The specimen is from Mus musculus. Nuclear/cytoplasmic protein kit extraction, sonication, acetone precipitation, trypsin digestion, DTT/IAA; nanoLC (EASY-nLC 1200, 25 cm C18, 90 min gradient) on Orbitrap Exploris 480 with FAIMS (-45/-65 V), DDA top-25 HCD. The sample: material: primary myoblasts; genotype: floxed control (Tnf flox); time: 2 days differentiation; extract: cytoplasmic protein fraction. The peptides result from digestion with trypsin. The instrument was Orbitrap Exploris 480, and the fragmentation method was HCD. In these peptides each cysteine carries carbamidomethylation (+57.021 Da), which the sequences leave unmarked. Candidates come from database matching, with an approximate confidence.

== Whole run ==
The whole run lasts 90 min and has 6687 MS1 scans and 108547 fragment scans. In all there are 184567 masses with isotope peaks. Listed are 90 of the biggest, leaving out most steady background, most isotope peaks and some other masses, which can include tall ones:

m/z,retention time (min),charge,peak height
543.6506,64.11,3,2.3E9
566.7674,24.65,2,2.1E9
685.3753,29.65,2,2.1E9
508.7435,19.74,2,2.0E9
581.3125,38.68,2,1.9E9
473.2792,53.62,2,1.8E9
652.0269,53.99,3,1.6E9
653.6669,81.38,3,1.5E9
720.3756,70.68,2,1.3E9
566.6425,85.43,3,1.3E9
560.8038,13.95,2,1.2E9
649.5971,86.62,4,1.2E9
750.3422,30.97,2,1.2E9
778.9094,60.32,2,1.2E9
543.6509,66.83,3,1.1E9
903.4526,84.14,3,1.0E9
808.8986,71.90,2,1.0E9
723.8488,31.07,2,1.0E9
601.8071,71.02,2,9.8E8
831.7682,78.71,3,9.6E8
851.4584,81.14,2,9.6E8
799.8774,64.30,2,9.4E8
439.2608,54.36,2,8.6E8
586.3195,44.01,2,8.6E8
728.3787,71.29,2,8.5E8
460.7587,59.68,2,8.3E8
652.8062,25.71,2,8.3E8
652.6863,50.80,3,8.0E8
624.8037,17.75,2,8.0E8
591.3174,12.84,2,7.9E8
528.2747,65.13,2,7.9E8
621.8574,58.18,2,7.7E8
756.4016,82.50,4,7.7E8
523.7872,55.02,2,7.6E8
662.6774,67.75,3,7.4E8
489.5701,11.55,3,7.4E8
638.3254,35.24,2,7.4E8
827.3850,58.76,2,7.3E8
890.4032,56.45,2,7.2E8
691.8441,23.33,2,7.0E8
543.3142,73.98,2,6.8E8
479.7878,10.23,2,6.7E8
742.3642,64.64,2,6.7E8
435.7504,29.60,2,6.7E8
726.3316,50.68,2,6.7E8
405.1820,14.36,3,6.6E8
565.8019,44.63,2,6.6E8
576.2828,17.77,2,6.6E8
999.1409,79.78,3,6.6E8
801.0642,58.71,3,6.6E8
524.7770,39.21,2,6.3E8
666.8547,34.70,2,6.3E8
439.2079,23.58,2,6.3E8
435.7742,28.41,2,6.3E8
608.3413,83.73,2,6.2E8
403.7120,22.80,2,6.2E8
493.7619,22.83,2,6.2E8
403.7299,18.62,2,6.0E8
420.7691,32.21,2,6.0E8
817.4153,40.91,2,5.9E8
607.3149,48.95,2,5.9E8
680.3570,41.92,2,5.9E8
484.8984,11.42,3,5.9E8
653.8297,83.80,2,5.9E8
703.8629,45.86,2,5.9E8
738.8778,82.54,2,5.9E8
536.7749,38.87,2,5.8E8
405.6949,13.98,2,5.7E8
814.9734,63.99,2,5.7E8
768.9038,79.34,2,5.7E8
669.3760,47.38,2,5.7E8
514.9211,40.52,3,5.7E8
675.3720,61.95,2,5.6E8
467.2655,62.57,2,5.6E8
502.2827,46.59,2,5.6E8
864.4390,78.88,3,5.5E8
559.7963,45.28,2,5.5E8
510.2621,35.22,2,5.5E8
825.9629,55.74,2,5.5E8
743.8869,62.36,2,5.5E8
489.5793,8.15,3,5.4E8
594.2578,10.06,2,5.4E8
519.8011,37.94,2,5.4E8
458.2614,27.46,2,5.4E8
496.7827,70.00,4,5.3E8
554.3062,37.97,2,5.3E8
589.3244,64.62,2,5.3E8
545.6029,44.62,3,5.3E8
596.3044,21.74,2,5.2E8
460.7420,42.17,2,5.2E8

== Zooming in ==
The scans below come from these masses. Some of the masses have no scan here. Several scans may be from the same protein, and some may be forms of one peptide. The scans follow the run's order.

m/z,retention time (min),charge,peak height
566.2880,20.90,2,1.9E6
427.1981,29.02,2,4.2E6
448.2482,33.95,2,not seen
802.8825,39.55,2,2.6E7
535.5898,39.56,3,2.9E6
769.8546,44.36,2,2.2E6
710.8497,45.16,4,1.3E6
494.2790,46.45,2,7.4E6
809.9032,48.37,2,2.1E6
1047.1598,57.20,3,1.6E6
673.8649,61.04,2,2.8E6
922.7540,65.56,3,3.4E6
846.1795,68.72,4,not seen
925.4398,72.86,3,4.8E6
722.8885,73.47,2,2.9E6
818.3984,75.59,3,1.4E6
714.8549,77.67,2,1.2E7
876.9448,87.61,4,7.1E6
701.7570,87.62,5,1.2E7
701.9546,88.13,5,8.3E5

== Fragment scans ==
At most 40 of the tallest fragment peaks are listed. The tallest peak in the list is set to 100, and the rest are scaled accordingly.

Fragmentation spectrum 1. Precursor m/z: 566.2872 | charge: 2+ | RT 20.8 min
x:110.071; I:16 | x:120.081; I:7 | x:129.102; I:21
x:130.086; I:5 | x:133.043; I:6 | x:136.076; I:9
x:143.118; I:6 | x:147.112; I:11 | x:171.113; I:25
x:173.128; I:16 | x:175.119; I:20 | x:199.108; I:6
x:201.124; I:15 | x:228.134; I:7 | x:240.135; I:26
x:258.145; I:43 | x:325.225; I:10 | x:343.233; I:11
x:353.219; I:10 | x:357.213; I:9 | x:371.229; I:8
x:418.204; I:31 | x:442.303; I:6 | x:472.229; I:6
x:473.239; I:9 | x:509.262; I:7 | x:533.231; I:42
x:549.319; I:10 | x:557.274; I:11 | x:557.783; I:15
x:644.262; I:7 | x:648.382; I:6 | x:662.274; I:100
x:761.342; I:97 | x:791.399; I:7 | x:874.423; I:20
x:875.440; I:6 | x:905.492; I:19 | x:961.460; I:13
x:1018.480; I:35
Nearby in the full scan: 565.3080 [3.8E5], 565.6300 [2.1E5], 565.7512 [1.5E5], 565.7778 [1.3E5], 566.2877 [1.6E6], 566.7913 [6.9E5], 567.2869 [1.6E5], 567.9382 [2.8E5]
Call: LGSLVEN[Deamidated]NER
Reliability: almost certain
From: Eukaryotic translation initiation factor 3 subunit C (Eif3c, Q8R1B4)
Peak assignments: 143.118 a2, 171.113 b2, 173.128 int SL-CO, 175.119 y1, 201.124 int SL, 240.135 b3-H2O, 258.145 b3, 343.233 a4, 353.219 b4-H2O, 357.213 int GSLV, 371.229 b4, 418.204 y3, 472.229 y8-H2O^2, 533.231 y4, 644.262 y5-H2O, 662.274 y5, 761.342 y6, 874.423 y7, 961.460 y8, 1018.480 y9

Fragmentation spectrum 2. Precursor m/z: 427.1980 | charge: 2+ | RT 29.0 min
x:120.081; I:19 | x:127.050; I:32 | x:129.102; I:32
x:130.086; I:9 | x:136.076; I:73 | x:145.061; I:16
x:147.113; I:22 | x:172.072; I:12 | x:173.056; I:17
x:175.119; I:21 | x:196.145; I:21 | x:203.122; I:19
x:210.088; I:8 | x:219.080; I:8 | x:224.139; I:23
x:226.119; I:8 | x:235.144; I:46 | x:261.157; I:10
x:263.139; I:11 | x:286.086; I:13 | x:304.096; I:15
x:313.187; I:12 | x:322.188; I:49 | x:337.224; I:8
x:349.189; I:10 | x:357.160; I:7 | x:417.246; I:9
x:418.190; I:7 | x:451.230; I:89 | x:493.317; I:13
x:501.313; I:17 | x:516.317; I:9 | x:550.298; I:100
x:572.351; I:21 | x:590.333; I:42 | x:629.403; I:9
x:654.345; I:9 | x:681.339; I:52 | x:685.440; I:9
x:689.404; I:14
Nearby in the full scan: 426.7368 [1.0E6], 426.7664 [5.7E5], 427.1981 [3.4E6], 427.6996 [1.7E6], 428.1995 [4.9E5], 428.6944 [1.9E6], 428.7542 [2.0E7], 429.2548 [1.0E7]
Call: GDMVEFR
Reliability: almost certain
From: NADH-cytochrome b5 reductase 1 (Cyb5r1, Q9DB73)
Peak assignments: 120.081 immonium F, 145.061 a2, 173.056 b2, 175.119 y1, 286.086 b3-H2O, 304.096 b3, 322.188 y2, 418.190 prec-H2O^2, 451.230 y3, 550.298 y4, 681.339 y5

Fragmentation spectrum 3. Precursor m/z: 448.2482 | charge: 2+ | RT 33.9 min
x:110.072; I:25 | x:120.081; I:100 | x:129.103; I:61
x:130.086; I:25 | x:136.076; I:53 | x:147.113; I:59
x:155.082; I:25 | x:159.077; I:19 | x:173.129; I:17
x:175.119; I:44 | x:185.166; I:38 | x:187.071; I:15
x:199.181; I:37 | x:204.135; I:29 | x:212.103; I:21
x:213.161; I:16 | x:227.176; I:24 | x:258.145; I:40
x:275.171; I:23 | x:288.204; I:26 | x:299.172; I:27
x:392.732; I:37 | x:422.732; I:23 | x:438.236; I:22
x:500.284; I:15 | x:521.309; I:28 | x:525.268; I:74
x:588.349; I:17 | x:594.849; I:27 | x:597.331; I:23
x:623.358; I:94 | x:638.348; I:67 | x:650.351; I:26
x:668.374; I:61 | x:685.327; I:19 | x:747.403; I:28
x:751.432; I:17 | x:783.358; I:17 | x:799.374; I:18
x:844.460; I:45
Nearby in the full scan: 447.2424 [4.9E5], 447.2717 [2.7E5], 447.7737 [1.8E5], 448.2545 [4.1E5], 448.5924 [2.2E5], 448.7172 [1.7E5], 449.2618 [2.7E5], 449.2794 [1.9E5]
Call: SGLLSYAGK
Reliability: almost certain
From: NADH-cytochrome b5 reductase 1 (Cyb5r1, Q9DB73)
Peak assignments: 129.103 y1-H2O, 130.086 y1-NH3, 136.076 immonium Y, 147.113 y1, 204.135 y2, 258.145 b3, 275.171 y3, 438.236 y4, 525.268 y5, 638.348 y6, 751.432 y7

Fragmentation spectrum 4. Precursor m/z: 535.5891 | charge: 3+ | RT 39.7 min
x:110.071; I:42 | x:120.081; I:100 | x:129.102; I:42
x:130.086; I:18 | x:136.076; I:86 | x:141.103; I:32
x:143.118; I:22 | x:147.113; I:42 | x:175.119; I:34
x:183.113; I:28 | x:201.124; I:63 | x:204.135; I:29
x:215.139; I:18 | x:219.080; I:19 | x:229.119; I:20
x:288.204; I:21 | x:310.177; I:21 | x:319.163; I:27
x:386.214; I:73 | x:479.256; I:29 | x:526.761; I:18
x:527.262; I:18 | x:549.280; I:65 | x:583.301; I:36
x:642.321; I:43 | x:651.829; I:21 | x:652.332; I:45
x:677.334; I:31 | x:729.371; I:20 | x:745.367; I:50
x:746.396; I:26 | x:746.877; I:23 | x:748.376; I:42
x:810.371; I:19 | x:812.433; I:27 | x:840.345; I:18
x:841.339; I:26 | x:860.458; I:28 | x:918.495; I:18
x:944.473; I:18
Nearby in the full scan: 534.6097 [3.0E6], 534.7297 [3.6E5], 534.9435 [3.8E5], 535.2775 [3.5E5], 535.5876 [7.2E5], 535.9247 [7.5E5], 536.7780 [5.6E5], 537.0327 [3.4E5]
Call: EDLEELQAQYPNR
Reliability: highly likely
From: NADH-cytochrome b5 reductase 1 (Cyb5r1, Q9DB73)
Peak assignments: 136.076 immonium Y, 175.119 y1, 386.214 y3, 549.280 y4, 677.334 y5, 748.376 y6

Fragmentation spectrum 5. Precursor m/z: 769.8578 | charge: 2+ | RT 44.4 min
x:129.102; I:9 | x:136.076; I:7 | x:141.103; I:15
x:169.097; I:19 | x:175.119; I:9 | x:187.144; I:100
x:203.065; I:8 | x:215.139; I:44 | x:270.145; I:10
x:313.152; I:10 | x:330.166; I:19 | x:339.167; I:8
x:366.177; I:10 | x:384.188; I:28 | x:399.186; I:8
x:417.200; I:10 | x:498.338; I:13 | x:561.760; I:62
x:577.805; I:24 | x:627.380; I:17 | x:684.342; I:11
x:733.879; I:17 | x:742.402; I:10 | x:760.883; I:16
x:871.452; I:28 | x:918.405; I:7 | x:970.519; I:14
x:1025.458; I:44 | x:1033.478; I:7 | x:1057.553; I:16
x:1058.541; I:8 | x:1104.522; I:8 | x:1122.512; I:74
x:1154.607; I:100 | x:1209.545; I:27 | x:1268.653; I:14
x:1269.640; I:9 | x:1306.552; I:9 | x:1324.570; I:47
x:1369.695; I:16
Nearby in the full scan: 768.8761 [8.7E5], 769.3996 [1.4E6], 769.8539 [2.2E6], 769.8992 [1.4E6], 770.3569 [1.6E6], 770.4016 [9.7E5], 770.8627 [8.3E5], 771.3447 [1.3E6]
Call: TLDSPPEDWTYSK
Reliability: highly likely
From: NADH-cytochrome b5 reductase 1 (Cyb5r1, Q9DB73)
Peak assignments: 129.102 y1-H2O, 136.076 immonium Y, 187.144 a2, 203.065 int DS, 215.139 b2, 330.166 b3, 399.186 b4-H2O, 417.200 b4, 561.760 y9^2, 684.342 y5, 1025.458 y8, 1122.512 y9, 1209.545 y10, 1306.552 y11-H2O, 1324.570 y11

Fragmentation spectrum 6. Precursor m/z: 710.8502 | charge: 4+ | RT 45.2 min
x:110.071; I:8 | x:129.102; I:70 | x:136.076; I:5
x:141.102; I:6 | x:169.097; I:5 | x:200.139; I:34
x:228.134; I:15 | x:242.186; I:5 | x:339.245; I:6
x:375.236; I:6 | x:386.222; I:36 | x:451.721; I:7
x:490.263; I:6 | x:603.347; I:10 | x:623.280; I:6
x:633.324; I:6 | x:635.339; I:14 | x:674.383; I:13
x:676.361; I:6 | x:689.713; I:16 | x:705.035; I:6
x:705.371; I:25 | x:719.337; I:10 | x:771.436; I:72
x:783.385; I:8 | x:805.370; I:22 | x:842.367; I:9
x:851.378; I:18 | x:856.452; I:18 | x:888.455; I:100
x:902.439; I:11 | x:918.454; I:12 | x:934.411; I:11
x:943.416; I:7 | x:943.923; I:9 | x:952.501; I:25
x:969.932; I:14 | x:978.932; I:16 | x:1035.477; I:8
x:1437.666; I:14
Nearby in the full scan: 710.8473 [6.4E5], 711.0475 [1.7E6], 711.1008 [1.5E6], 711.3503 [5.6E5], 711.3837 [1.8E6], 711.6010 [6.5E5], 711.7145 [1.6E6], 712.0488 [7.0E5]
Call: HAYHTYGQPYSHSTAPSALPALDSIR
Reliability: highly likely
From: WD repeat-containing protein 81 (Wdr81, Q5ND34)
Peak assignments: 110.071 immonium H, 136.076 immonium Y, 375.236 y3, 386.222 y7^2, 490.263 y4, 603.347 y5, 674.383 y6, 771.436 y7, 842.367 b15-H2O^2, 851.378 b15^2, 934.411 b17-H2O^2, 943.416 b17^2, 943.923 b17^2 M+1, 969.932 b18-H2O^2, 978.932 b18^2, 1035.477 b19^2
Probable co-eluting peptide: NLKPIKPM[Oxidation]QFLGDEETVR (3+, m/z 711.05): 228.134 b2, 633.324 y5, 805.370 y7, 918.454 y8, 1437.666 y12

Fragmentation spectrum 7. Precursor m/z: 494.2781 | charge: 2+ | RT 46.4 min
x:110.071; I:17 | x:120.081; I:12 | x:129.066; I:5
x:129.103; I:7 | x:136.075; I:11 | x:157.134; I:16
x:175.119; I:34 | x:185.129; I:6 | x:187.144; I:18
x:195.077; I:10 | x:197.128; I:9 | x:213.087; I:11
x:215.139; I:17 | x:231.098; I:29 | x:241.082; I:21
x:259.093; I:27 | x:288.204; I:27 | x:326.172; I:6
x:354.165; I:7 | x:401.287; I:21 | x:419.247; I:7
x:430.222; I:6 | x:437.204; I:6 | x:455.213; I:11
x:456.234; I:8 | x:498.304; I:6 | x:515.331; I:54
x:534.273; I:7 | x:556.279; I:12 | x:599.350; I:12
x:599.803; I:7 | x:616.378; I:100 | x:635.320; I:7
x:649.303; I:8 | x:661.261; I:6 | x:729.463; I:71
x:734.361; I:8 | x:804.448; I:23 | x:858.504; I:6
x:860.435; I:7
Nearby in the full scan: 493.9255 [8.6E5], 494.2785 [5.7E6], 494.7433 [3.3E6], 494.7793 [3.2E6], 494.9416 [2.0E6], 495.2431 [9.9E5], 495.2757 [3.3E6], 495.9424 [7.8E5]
Call: EELTNLIR
Reliability: almost certain
From: Eukaryotic translation initiation factor 3 subunit C (Eif3c, Q8R1B4)
Peak assignments: 175.119 y1, 187.144 int LT-CO, 197.128 int LT-H2O, 215.139 int LT, 231.098 a2, 241.082 b2-H2O, 259.093 b2, 288.204 y2, 354.165 b3-H2O, 401.287 y3, 455.213 b4-H2O, 498.304 y4-NH3, 515.331 y4, 599.350 y5-NH3, 616.378 y5, 729.463 y6, 858.504 y7

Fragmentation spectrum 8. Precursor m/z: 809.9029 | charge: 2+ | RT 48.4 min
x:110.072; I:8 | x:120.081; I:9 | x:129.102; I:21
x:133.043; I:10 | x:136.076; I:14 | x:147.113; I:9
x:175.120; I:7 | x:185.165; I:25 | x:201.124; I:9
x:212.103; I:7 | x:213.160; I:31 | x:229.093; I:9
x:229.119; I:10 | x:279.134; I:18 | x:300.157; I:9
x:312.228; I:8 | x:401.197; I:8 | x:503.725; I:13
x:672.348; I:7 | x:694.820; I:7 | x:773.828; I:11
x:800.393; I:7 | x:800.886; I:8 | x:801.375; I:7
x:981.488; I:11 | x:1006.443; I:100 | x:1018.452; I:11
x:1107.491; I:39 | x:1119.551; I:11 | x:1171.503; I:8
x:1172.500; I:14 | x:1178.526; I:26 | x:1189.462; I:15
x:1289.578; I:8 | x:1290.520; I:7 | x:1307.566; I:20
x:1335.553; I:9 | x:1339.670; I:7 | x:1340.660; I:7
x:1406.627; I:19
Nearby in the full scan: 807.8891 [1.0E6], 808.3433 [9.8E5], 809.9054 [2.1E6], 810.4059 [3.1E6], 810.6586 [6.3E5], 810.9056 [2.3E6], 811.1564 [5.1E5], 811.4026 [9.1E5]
Call: LVVEATPCETGWTR
Reliability: highly likely
From: WD repeat-containing protein 81 (Wdr81, Q5ND34)
Peak assignments: 133.043 immonium C(cam), 175.120 y1, 185.165 a2, 201.124 int VE-CO, 213.160 b2, 229.119 int VE, 300.157 int VEA, 312.228 b3, 503.725 y8^2, 694.820 y12-H2O^2, 1006.443 y8, 1107.491 y9, 1178.526 y10, 1307.566 y11, 1406.627 y12

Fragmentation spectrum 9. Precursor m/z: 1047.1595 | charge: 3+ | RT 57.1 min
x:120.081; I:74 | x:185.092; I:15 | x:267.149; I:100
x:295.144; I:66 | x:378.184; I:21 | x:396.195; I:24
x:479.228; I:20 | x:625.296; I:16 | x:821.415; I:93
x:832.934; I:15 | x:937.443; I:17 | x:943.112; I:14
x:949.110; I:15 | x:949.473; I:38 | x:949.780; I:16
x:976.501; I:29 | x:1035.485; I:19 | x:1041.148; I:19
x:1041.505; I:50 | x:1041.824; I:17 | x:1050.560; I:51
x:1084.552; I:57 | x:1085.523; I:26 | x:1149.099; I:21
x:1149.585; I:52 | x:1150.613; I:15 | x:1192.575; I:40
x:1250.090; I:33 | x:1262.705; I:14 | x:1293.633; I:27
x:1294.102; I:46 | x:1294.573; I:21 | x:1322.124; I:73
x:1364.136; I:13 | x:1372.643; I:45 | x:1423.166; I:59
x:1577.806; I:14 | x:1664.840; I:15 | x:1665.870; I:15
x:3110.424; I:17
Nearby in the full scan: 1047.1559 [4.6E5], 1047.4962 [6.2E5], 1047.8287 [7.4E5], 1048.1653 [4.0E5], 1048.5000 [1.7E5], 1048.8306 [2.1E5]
Call: FFTTGSDSESESSLSGEELVTKPVSGNYGK
Reliability: highly likely
From: Eukaryotic translation initiation factor 3 subunit C (Eif3c, Q8R1B4)
Peak assignments: 120.081 immonium F, 267.149 a2, 295.144 b2, 378.184 b3-H2O, 396.195 b3, 479.228 b4-H2O, 625.296 y6, 821.415 y8, 832.934 y16^2, 949.110 y28^3, 976.501 y19^2, 1041.148 prec-H2O^3, 1050.560 y10, 1084.552 y21^2, 1192.575 y23^2, 1250.090 y24^2, 1262.705 y12, 1322.124 y26^2, 1364.136 y27-NH3^2, 1372.643 y27^2, 1423.166 y28^2, 1577.806 y15, 1664.840 y16

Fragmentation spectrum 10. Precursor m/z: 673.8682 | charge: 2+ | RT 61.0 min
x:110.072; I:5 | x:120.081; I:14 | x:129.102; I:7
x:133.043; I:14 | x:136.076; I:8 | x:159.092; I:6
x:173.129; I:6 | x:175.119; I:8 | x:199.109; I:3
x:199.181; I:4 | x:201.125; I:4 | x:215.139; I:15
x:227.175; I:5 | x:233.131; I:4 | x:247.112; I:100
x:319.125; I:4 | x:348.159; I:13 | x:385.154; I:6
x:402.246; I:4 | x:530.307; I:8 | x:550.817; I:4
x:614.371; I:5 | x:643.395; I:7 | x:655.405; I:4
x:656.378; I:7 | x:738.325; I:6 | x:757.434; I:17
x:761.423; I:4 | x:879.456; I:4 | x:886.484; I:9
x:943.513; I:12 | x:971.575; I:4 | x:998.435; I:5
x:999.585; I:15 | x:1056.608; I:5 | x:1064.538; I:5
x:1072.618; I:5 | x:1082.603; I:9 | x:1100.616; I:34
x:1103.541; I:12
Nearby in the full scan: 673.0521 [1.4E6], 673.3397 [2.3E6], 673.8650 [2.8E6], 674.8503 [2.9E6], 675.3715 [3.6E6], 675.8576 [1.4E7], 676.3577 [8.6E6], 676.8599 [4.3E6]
Call: KLGMIAGGTGITPM
Reliability: more likely than not
From: NADH-cytochrome b5 reductase 1 (Cyb5r1, Q9DB73), if the peptide is right
Peak assignments: 199.109 int TP, 215.139 int IT, 247.112 y2, 348.159 y3, 550.817 b12^2, 614.371 b6, 886.484 b10, 1072.618 a12, 1082.603 b12-H2O, 1100.616 b12

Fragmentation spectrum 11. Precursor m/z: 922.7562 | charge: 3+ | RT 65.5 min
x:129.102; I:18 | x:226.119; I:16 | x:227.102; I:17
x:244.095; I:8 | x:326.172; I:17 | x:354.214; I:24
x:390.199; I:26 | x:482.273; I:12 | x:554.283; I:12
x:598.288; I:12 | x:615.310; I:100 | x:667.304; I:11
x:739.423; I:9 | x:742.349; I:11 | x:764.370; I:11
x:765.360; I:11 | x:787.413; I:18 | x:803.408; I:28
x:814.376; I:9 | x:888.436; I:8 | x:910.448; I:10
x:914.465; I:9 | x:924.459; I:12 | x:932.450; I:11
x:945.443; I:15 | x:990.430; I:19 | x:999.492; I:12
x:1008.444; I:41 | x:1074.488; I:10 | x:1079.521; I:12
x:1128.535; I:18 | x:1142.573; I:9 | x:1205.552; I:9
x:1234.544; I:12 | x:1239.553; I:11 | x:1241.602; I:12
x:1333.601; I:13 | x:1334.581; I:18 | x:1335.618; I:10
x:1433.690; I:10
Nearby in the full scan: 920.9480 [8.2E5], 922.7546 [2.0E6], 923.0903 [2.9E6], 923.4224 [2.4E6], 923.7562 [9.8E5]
Call: ETNKYEGWPEVVEMEGCIPQKQD
Reliability: highly likely
From: Protein FAM3C (Fam3c, Q91VU0)
Peak assignments: 226.119 int PQ, 227.102 int PE, 244.095 y2-H2O, 326.172 int PEV, 354.214 int PQK, 390.199 y3, 482.273 int PQKQ, 554.283 int PEVVE, 598.288 y5-NH3, 615.310 y5, 667.304 b11^2, 888.436 y7, 945.443 y8, 990.430 b8-H2O, 1008.444 b8, 1074.488 y9, 1205.552 y10, 1234.544 b10, 1333.601 b11, 1334.581 y11

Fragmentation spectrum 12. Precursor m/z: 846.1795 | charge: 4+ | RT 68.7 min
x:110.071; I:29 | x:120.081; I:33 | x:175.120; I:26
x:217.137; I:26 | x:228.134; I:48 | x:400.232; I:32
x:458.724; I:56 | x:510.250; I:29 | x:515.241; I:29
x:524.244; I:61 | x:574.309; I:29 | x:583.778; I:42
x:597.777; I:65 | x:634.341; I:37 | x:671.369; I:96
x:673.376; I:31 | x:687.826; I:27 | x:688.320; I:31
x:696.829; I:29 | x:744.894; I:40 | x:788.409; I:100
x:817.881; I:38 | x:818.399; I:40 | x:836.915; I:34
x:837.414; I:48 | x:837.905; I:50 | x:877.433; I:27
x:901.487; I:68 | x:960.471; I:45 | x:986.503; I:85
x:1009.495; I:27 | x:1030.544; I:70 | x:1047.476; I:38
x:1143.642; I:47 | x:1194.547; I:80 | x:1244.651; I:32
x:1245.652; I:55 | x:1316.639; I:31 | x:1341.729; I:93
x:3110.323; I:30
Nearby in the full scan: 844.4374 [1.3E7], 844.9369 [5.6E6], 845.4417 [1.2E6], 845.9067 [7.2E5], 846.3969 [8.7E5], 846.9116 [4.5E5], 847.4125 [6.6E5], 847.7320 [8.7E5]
Call: NVCLHLVDAHTHLTSYGVVQLFDQPHPQR
Reliability: about even
From: WD repeat-containing protein 81 (Wdr81, Q5ND34), if the peptide is right
Peak assignments: 110.071 immonium H, 120.081 immonium F, 175.120 y1, 400.232 y3, 634.341 y5, 877.433 y7, 1009.495 b18^2

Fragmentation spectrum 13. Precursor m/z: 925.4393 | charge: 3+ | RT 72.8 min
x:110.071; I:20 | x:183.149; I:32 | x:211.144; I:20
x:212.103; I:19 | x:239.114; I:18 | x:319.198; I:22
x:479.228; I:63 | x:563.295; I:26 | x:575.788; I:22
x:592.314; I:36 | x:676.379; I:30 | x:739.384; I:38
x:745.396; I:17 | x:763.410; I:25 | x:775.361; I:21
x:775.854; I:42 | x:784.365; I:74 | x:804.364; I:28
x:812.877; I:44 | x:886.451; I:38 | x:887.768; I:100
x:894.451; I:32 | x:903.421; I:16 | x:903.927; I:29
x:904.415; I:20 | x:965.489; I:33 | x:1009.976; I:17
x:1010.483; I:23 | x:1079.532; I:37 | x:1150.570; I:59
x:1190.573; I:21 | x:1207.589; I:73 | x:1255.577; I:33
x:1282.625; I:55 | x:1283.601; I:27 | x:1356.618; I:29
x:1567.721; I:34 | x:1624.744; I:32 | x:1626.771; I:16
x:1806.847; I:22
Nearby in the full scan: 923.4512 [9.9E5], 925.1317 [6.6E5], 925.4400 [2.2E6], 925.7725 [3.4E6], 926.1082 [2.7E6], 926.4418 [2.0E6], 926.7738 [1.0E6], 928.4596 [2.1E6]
Call: no confident match

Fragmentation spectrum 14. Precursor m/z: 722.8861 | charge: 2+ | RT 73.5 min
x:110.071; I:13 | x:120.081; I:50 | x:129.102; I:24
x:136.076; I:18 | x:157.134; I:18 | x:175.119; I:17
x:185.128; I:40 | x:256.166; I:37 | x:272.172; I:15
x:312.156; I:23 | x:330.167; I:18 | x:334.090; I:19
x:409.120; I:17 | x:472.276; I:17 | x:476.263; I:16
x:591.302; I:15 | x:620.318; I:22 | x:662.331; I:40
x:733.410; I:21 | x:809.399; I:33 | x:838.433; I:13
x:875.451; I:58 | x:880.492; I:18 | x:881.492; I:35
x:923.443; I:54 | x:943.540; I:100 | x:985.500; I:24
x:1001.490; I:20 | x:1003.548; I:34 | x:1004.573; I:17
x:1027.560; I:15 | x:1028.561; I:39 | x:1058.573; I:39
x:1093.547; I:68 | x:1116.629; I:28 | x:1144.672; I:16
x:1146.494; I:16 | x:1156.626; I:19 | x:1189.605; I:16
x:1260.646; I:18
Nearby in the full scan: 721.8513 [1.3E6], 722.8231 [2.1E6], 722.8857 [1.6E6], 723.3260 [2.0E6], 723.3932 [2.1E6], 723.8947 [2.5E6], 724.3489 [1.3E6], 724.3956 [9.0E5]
Call: IAAMDPIICTALR
Reliability: almost certain
From: 4'-phosphopantetheine phosphatase (Pank4, Q80YV4)
Peak assignments: 157.134 a2, 175.119 y1, 185.128 b2, 256.166 b3, 472.276 y8^2, 620.318 y5, 733.410 y6, 943.540 y8, 985.500 b9, 1058.573 y9, 1189.605 y10, 1260.646 y11

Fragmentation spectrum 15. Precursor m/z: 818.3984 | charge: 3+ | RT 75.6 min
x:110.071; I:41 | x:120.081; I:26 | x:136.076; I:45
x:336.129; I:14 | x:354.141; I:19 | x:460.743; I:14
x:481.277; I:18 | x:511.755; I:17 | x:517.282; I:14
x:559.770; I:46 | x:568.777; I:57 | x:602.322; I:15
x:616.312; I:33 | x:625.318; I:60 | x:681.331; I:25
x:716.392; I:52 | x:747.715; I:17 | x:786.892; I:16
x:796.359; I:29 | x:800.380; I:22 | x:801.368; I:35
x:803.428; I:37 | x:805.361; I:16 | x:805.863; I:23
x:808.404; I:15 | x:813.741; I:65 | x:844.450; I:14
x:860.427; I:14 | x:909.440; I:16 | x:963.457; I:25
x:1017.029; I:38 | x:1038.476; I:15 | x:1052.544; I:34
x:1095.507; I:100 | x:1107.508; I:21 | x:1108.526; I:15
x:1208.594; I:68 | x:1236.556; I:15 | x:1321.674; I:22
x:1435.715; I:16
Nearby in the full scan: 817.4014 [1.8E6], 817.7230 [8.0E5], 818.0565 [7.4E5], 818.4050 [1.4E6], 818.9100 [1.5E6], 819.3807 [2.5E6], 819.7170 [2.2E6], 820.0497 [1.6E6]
Call: LSYPLGGGVPFEEGSCSPETLTR
Reliability: highly likely
From: WD repeat-containing protein 81 (Wdr81, Q5ND34)
Peak assignments: 120.081 immonium F, 136.076 immonium Y, 481.277 int PLGGGV, 716.392 y6, 796.359 y14-H2O^2, 803.428 y7, 805.361 y14^2, 805.863 y14^2 M+1, 844.450 b9, 963.457 y8, 1107.508 y10, 1236.556 y11

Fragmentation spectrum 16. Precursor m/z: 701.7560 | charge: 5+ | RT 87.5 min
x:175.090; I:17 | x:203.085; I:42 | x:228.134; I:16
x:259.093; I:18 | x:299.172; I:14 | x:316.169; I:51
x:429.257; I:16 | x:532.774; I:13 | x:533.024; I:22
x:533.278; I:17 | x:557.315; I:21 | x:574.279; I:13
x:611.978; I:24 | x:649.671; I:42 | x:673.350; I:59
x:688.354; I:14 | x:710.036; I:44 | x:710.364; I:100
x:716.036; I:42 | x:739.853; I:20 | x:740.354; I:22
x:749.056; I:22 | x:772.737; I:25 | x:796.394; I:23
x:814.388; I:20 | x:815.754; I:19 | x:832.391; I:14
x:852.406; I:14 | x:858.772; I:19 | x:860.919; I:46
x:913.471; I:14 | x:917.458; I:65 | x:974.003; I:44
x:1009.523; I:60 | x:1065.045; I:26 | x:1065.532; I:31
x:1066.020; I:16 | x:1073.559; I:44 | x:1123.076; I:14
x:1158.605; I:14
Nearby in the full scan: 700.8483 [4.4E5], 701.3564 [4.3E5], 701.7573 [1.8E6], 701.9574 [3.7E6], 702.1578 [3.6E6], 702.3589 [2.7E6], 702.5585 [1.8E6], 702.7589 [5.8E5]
Call: MALIQMGSVEEAVQALIELHNHDLGENHHLR
Reliability: almost certain
From: Polypyrimidine tract-binding protein 1 (Ptbp1, P17225)
Peak assignments: 175.090 a2, 203.085 b2, 228.134 int VQ, 259.093 int EE, 299.172 int AVQ, 316.169 b3, 429.257 b4, 557.315 b5, 574.279 y14^3, 611.978 y15^3, 649.671 y16^3, 673.350 y17^3, 688.354 b6, 716.036 y18^3, 739.853 y12^2, 740.354 y12^2 M+1, 749.056 y19^3, 772.737 y20^3, 796.394 y13^2, 814.388 b8-H2O, 815.754 y21^3, 852.406 y14-NH3^2, 858.772 y22^3, 860.919 y14^2, 913.471 b9-H2O, 917.458 y15^2, 974.003 y16^2, 1009.523 y17^2, 1065.045 y18-NH3^2, 1073.559 y18^2, 1123.076 y19^2, 1158.605 y20^2

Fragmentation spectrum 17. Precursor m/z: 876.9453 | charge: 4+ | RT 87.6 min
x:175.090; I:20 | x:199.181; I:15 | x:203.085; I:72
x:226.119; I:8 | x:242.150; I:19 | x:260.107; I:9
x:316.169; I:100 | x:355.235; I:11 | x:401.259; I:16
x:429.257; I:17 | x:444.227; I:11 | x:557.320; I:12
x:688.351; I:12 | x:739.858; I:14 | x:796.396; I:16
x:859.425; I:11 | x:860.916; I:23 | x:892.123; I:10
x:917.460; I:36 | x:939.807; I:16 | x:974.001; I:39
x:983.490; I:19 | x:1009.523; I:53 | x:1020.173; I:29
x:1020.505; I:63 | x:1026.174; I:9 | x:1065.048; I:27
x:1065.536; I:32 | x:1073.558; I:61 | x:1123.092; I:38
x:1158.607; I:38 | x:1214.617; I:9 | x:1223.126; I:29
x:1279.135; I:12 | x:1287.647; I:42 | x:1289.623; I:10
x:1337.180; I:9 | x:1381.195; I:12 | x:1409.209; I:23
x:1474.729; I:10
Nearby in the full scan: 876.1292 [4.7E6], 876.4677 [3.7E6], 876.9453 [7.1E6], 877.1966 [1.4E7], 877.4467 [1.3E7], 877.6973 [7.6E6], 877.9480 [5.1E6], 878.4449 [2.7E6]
The same neutral mass as scan 16, in a different charge state and at about the same time. Shared peaks include scan 16's y13^2, y14^2, y15^2, y16^2, y17^2, y18^2, y19^2 and y20^2.
Call: MALIQMGSVEEAVQALIELHNHDLGENHHLR
Reliability: almost certain
From: Polypyrimidine tract-binding protein 1 (Ptbp1, P17225)
Peak assignments: 175.090 a2, 203.085 b2, 242.150 int IQ, 260.107 int QM, 316.169 b3, 355.235 int LIQ, 401.259 a4, 429.257 b4, 557.320 b5, 688.351 b6, 739.858 y12^2, 796.396 y13^2, 860.916 y14^2, 917.460 y15^2, 939.807 y25^3, 974.001 y16^2, 983.490 y26^3, 1009.523 y17^2, 1026.174 y27^3, 1065.048 y18-NH3^2, 1073.558 y18^2, 1123.092 y19^2, 1158.607 y20^2, 1214.617 y21-NH3^2, 1223.126 y21^2, 1279.135 y22-NH3^2, 1287.647 y22^2, 1337.180 y23^2, 1409.209 y25^2, 1474.729 y26^2

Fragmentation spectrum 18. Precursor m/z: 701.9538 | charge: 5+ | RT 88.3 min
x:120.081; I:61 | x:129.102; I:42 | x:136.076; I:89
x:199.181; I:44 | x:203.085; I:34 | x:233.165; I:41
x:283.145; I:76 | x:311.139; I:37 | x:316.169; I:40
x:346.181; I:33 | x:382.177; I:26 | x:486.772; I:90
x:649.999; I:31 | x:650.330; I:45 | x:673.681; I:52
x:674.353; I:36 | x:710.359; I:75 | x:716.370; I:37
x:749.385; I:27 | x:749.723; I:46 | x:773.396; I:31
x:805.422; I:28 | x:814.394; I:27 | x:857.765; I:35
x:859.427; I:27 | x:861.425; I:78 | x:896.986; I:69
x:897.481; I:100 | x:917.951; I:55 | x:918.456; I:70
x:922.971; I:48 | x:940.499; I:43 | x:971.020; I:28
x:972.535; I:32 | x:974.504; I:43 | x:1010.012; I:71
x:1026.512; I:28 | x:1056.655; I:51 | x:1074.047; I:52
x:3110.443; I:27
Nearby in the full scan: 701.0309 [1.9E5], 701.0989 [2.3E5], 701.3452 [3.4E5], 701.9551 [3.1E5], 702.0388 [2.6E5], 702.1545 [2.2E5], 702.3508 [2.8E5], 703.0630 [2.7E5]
Against scan 17, the neutral mass is about 0.98 Da heavier. The peaks in common include that scan's b2 and b3. Moved by the same mass, divided by the ion's charge: that scan's y14^2 to 861.425, y15^2 to 917.951, y16^2 to 974.504, y17^2 to 1010.012, y18^2 to 1074.047.
Call: MALIQMGSVEEAVQALIELHN[Deamidated]HDLGENHHLR
Reliability: about even
Other possibilities: MALIQMGSVEEAVQALIELHNHDLGEN[Deamidated]HHLR (less likely)
The doubt is over which residue is modified.
From: Polypyrimidine tract-binding protein 1 (Ptbp1, P17225), if the peptide is right
Peak assignments for the first candidate: 203.085 b2, 316.169 b3, 649.999 y16^3, 650.330 y16^3 M+1, 673.681 y17^3, 716.370 y18^3, 749.385 y19^3, 749.723 y19^3 M+1, 805.422 y6, 814.394 b8-H2O, 861.425 y14^2, 917.951 y15^2, 918.456 y15^2 M+1, 974.504 y16^2, 1010.012 y17^2, 1026.512 y27^3, 1074.047 y18^2

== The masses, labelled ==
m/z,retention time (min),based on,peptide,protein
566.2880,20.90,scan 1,LGSLVEN[Deamidated]NER,Eif3c
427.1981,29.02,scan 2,GDMVEFR,Cyb5r1
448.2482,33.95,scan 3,SGLLSYAGK,Cyb5r1
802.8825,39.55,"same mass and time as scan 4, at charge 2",EDLEELQAQYPNR,Cyb5r1
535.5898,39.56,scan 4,EDLEELQAQYPNR,Cyb5r1
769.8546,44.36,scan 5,TLDSPPEDWTYSK,Cyb5r1
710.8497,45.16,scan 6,HAYHTYGQPYSHSTAPSALPALDSIR,Wdr81
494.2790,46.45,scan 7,EELTNLIR,Eif3c
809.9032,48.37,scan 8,LVVEATPCETGWTR,Wdr81
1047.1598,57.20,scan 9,FFTTGSDSESESSLSGEELVTKPVSGNYGK,Eif3c
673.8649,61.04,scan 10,KLGMIAGGTGITPM (uncertain),"Cyb5r1, if the peptide is right"
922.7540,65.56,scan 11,ETNKYEGWPEVVEMEGCIPQKQD,Fam3c
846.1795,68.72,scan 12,NVCLHLVDAHTHLTSYGVVQLFDQPHPQR (uncertain),"Wdr81, if the peptide is right"
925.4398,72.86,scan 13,unassigned,-
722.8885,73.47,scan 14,IAAMDPIICTALR,Pank4
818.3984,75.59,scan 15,LSYPLGGGVPFEEGSCSPETLTR,Wdr81
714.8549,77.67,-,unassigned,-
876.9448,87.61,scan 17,MALIQMGSVEEAVQALIELHNHDLGENHHLR,Ptbp1
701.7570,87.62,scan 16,MALIQMGSVEEAVQALIELHNHDLGENHHLR,Ptbp1
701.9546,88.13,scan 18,MALIQMGSVEEAVQALIELHN[Deamidated]HDLGENHHLR (uncertain),"Ptbp1, if the peptide is right"

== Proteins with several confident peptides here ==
- Scans 1, 7 and 9: 3 peptides of Eukaryotic translation initiation factor 3 subunit C (Eif3c, Q8R1B4). These scans cover residues 4-33, 58-65 and 861-870 of its 911 residues.
- Scans 2, 3, 4 and 5: 4 peptides of NADH-cytochrome b5 reductase 1 (Cyb5r1, Q9DB73). These scans cover residues 141-147, 150-158, 224-236 and 242-254 of its 305 residues. Scan 10 may belong here too.
- Scans 6, 8 and 15: 3 peptides of WD repeat-containing protein 81 (Wdr81, Q5ND34). These scans cover residues 113-135, 151-176 and 631-644 of its 1934 residues. Scan 12 may belong here too.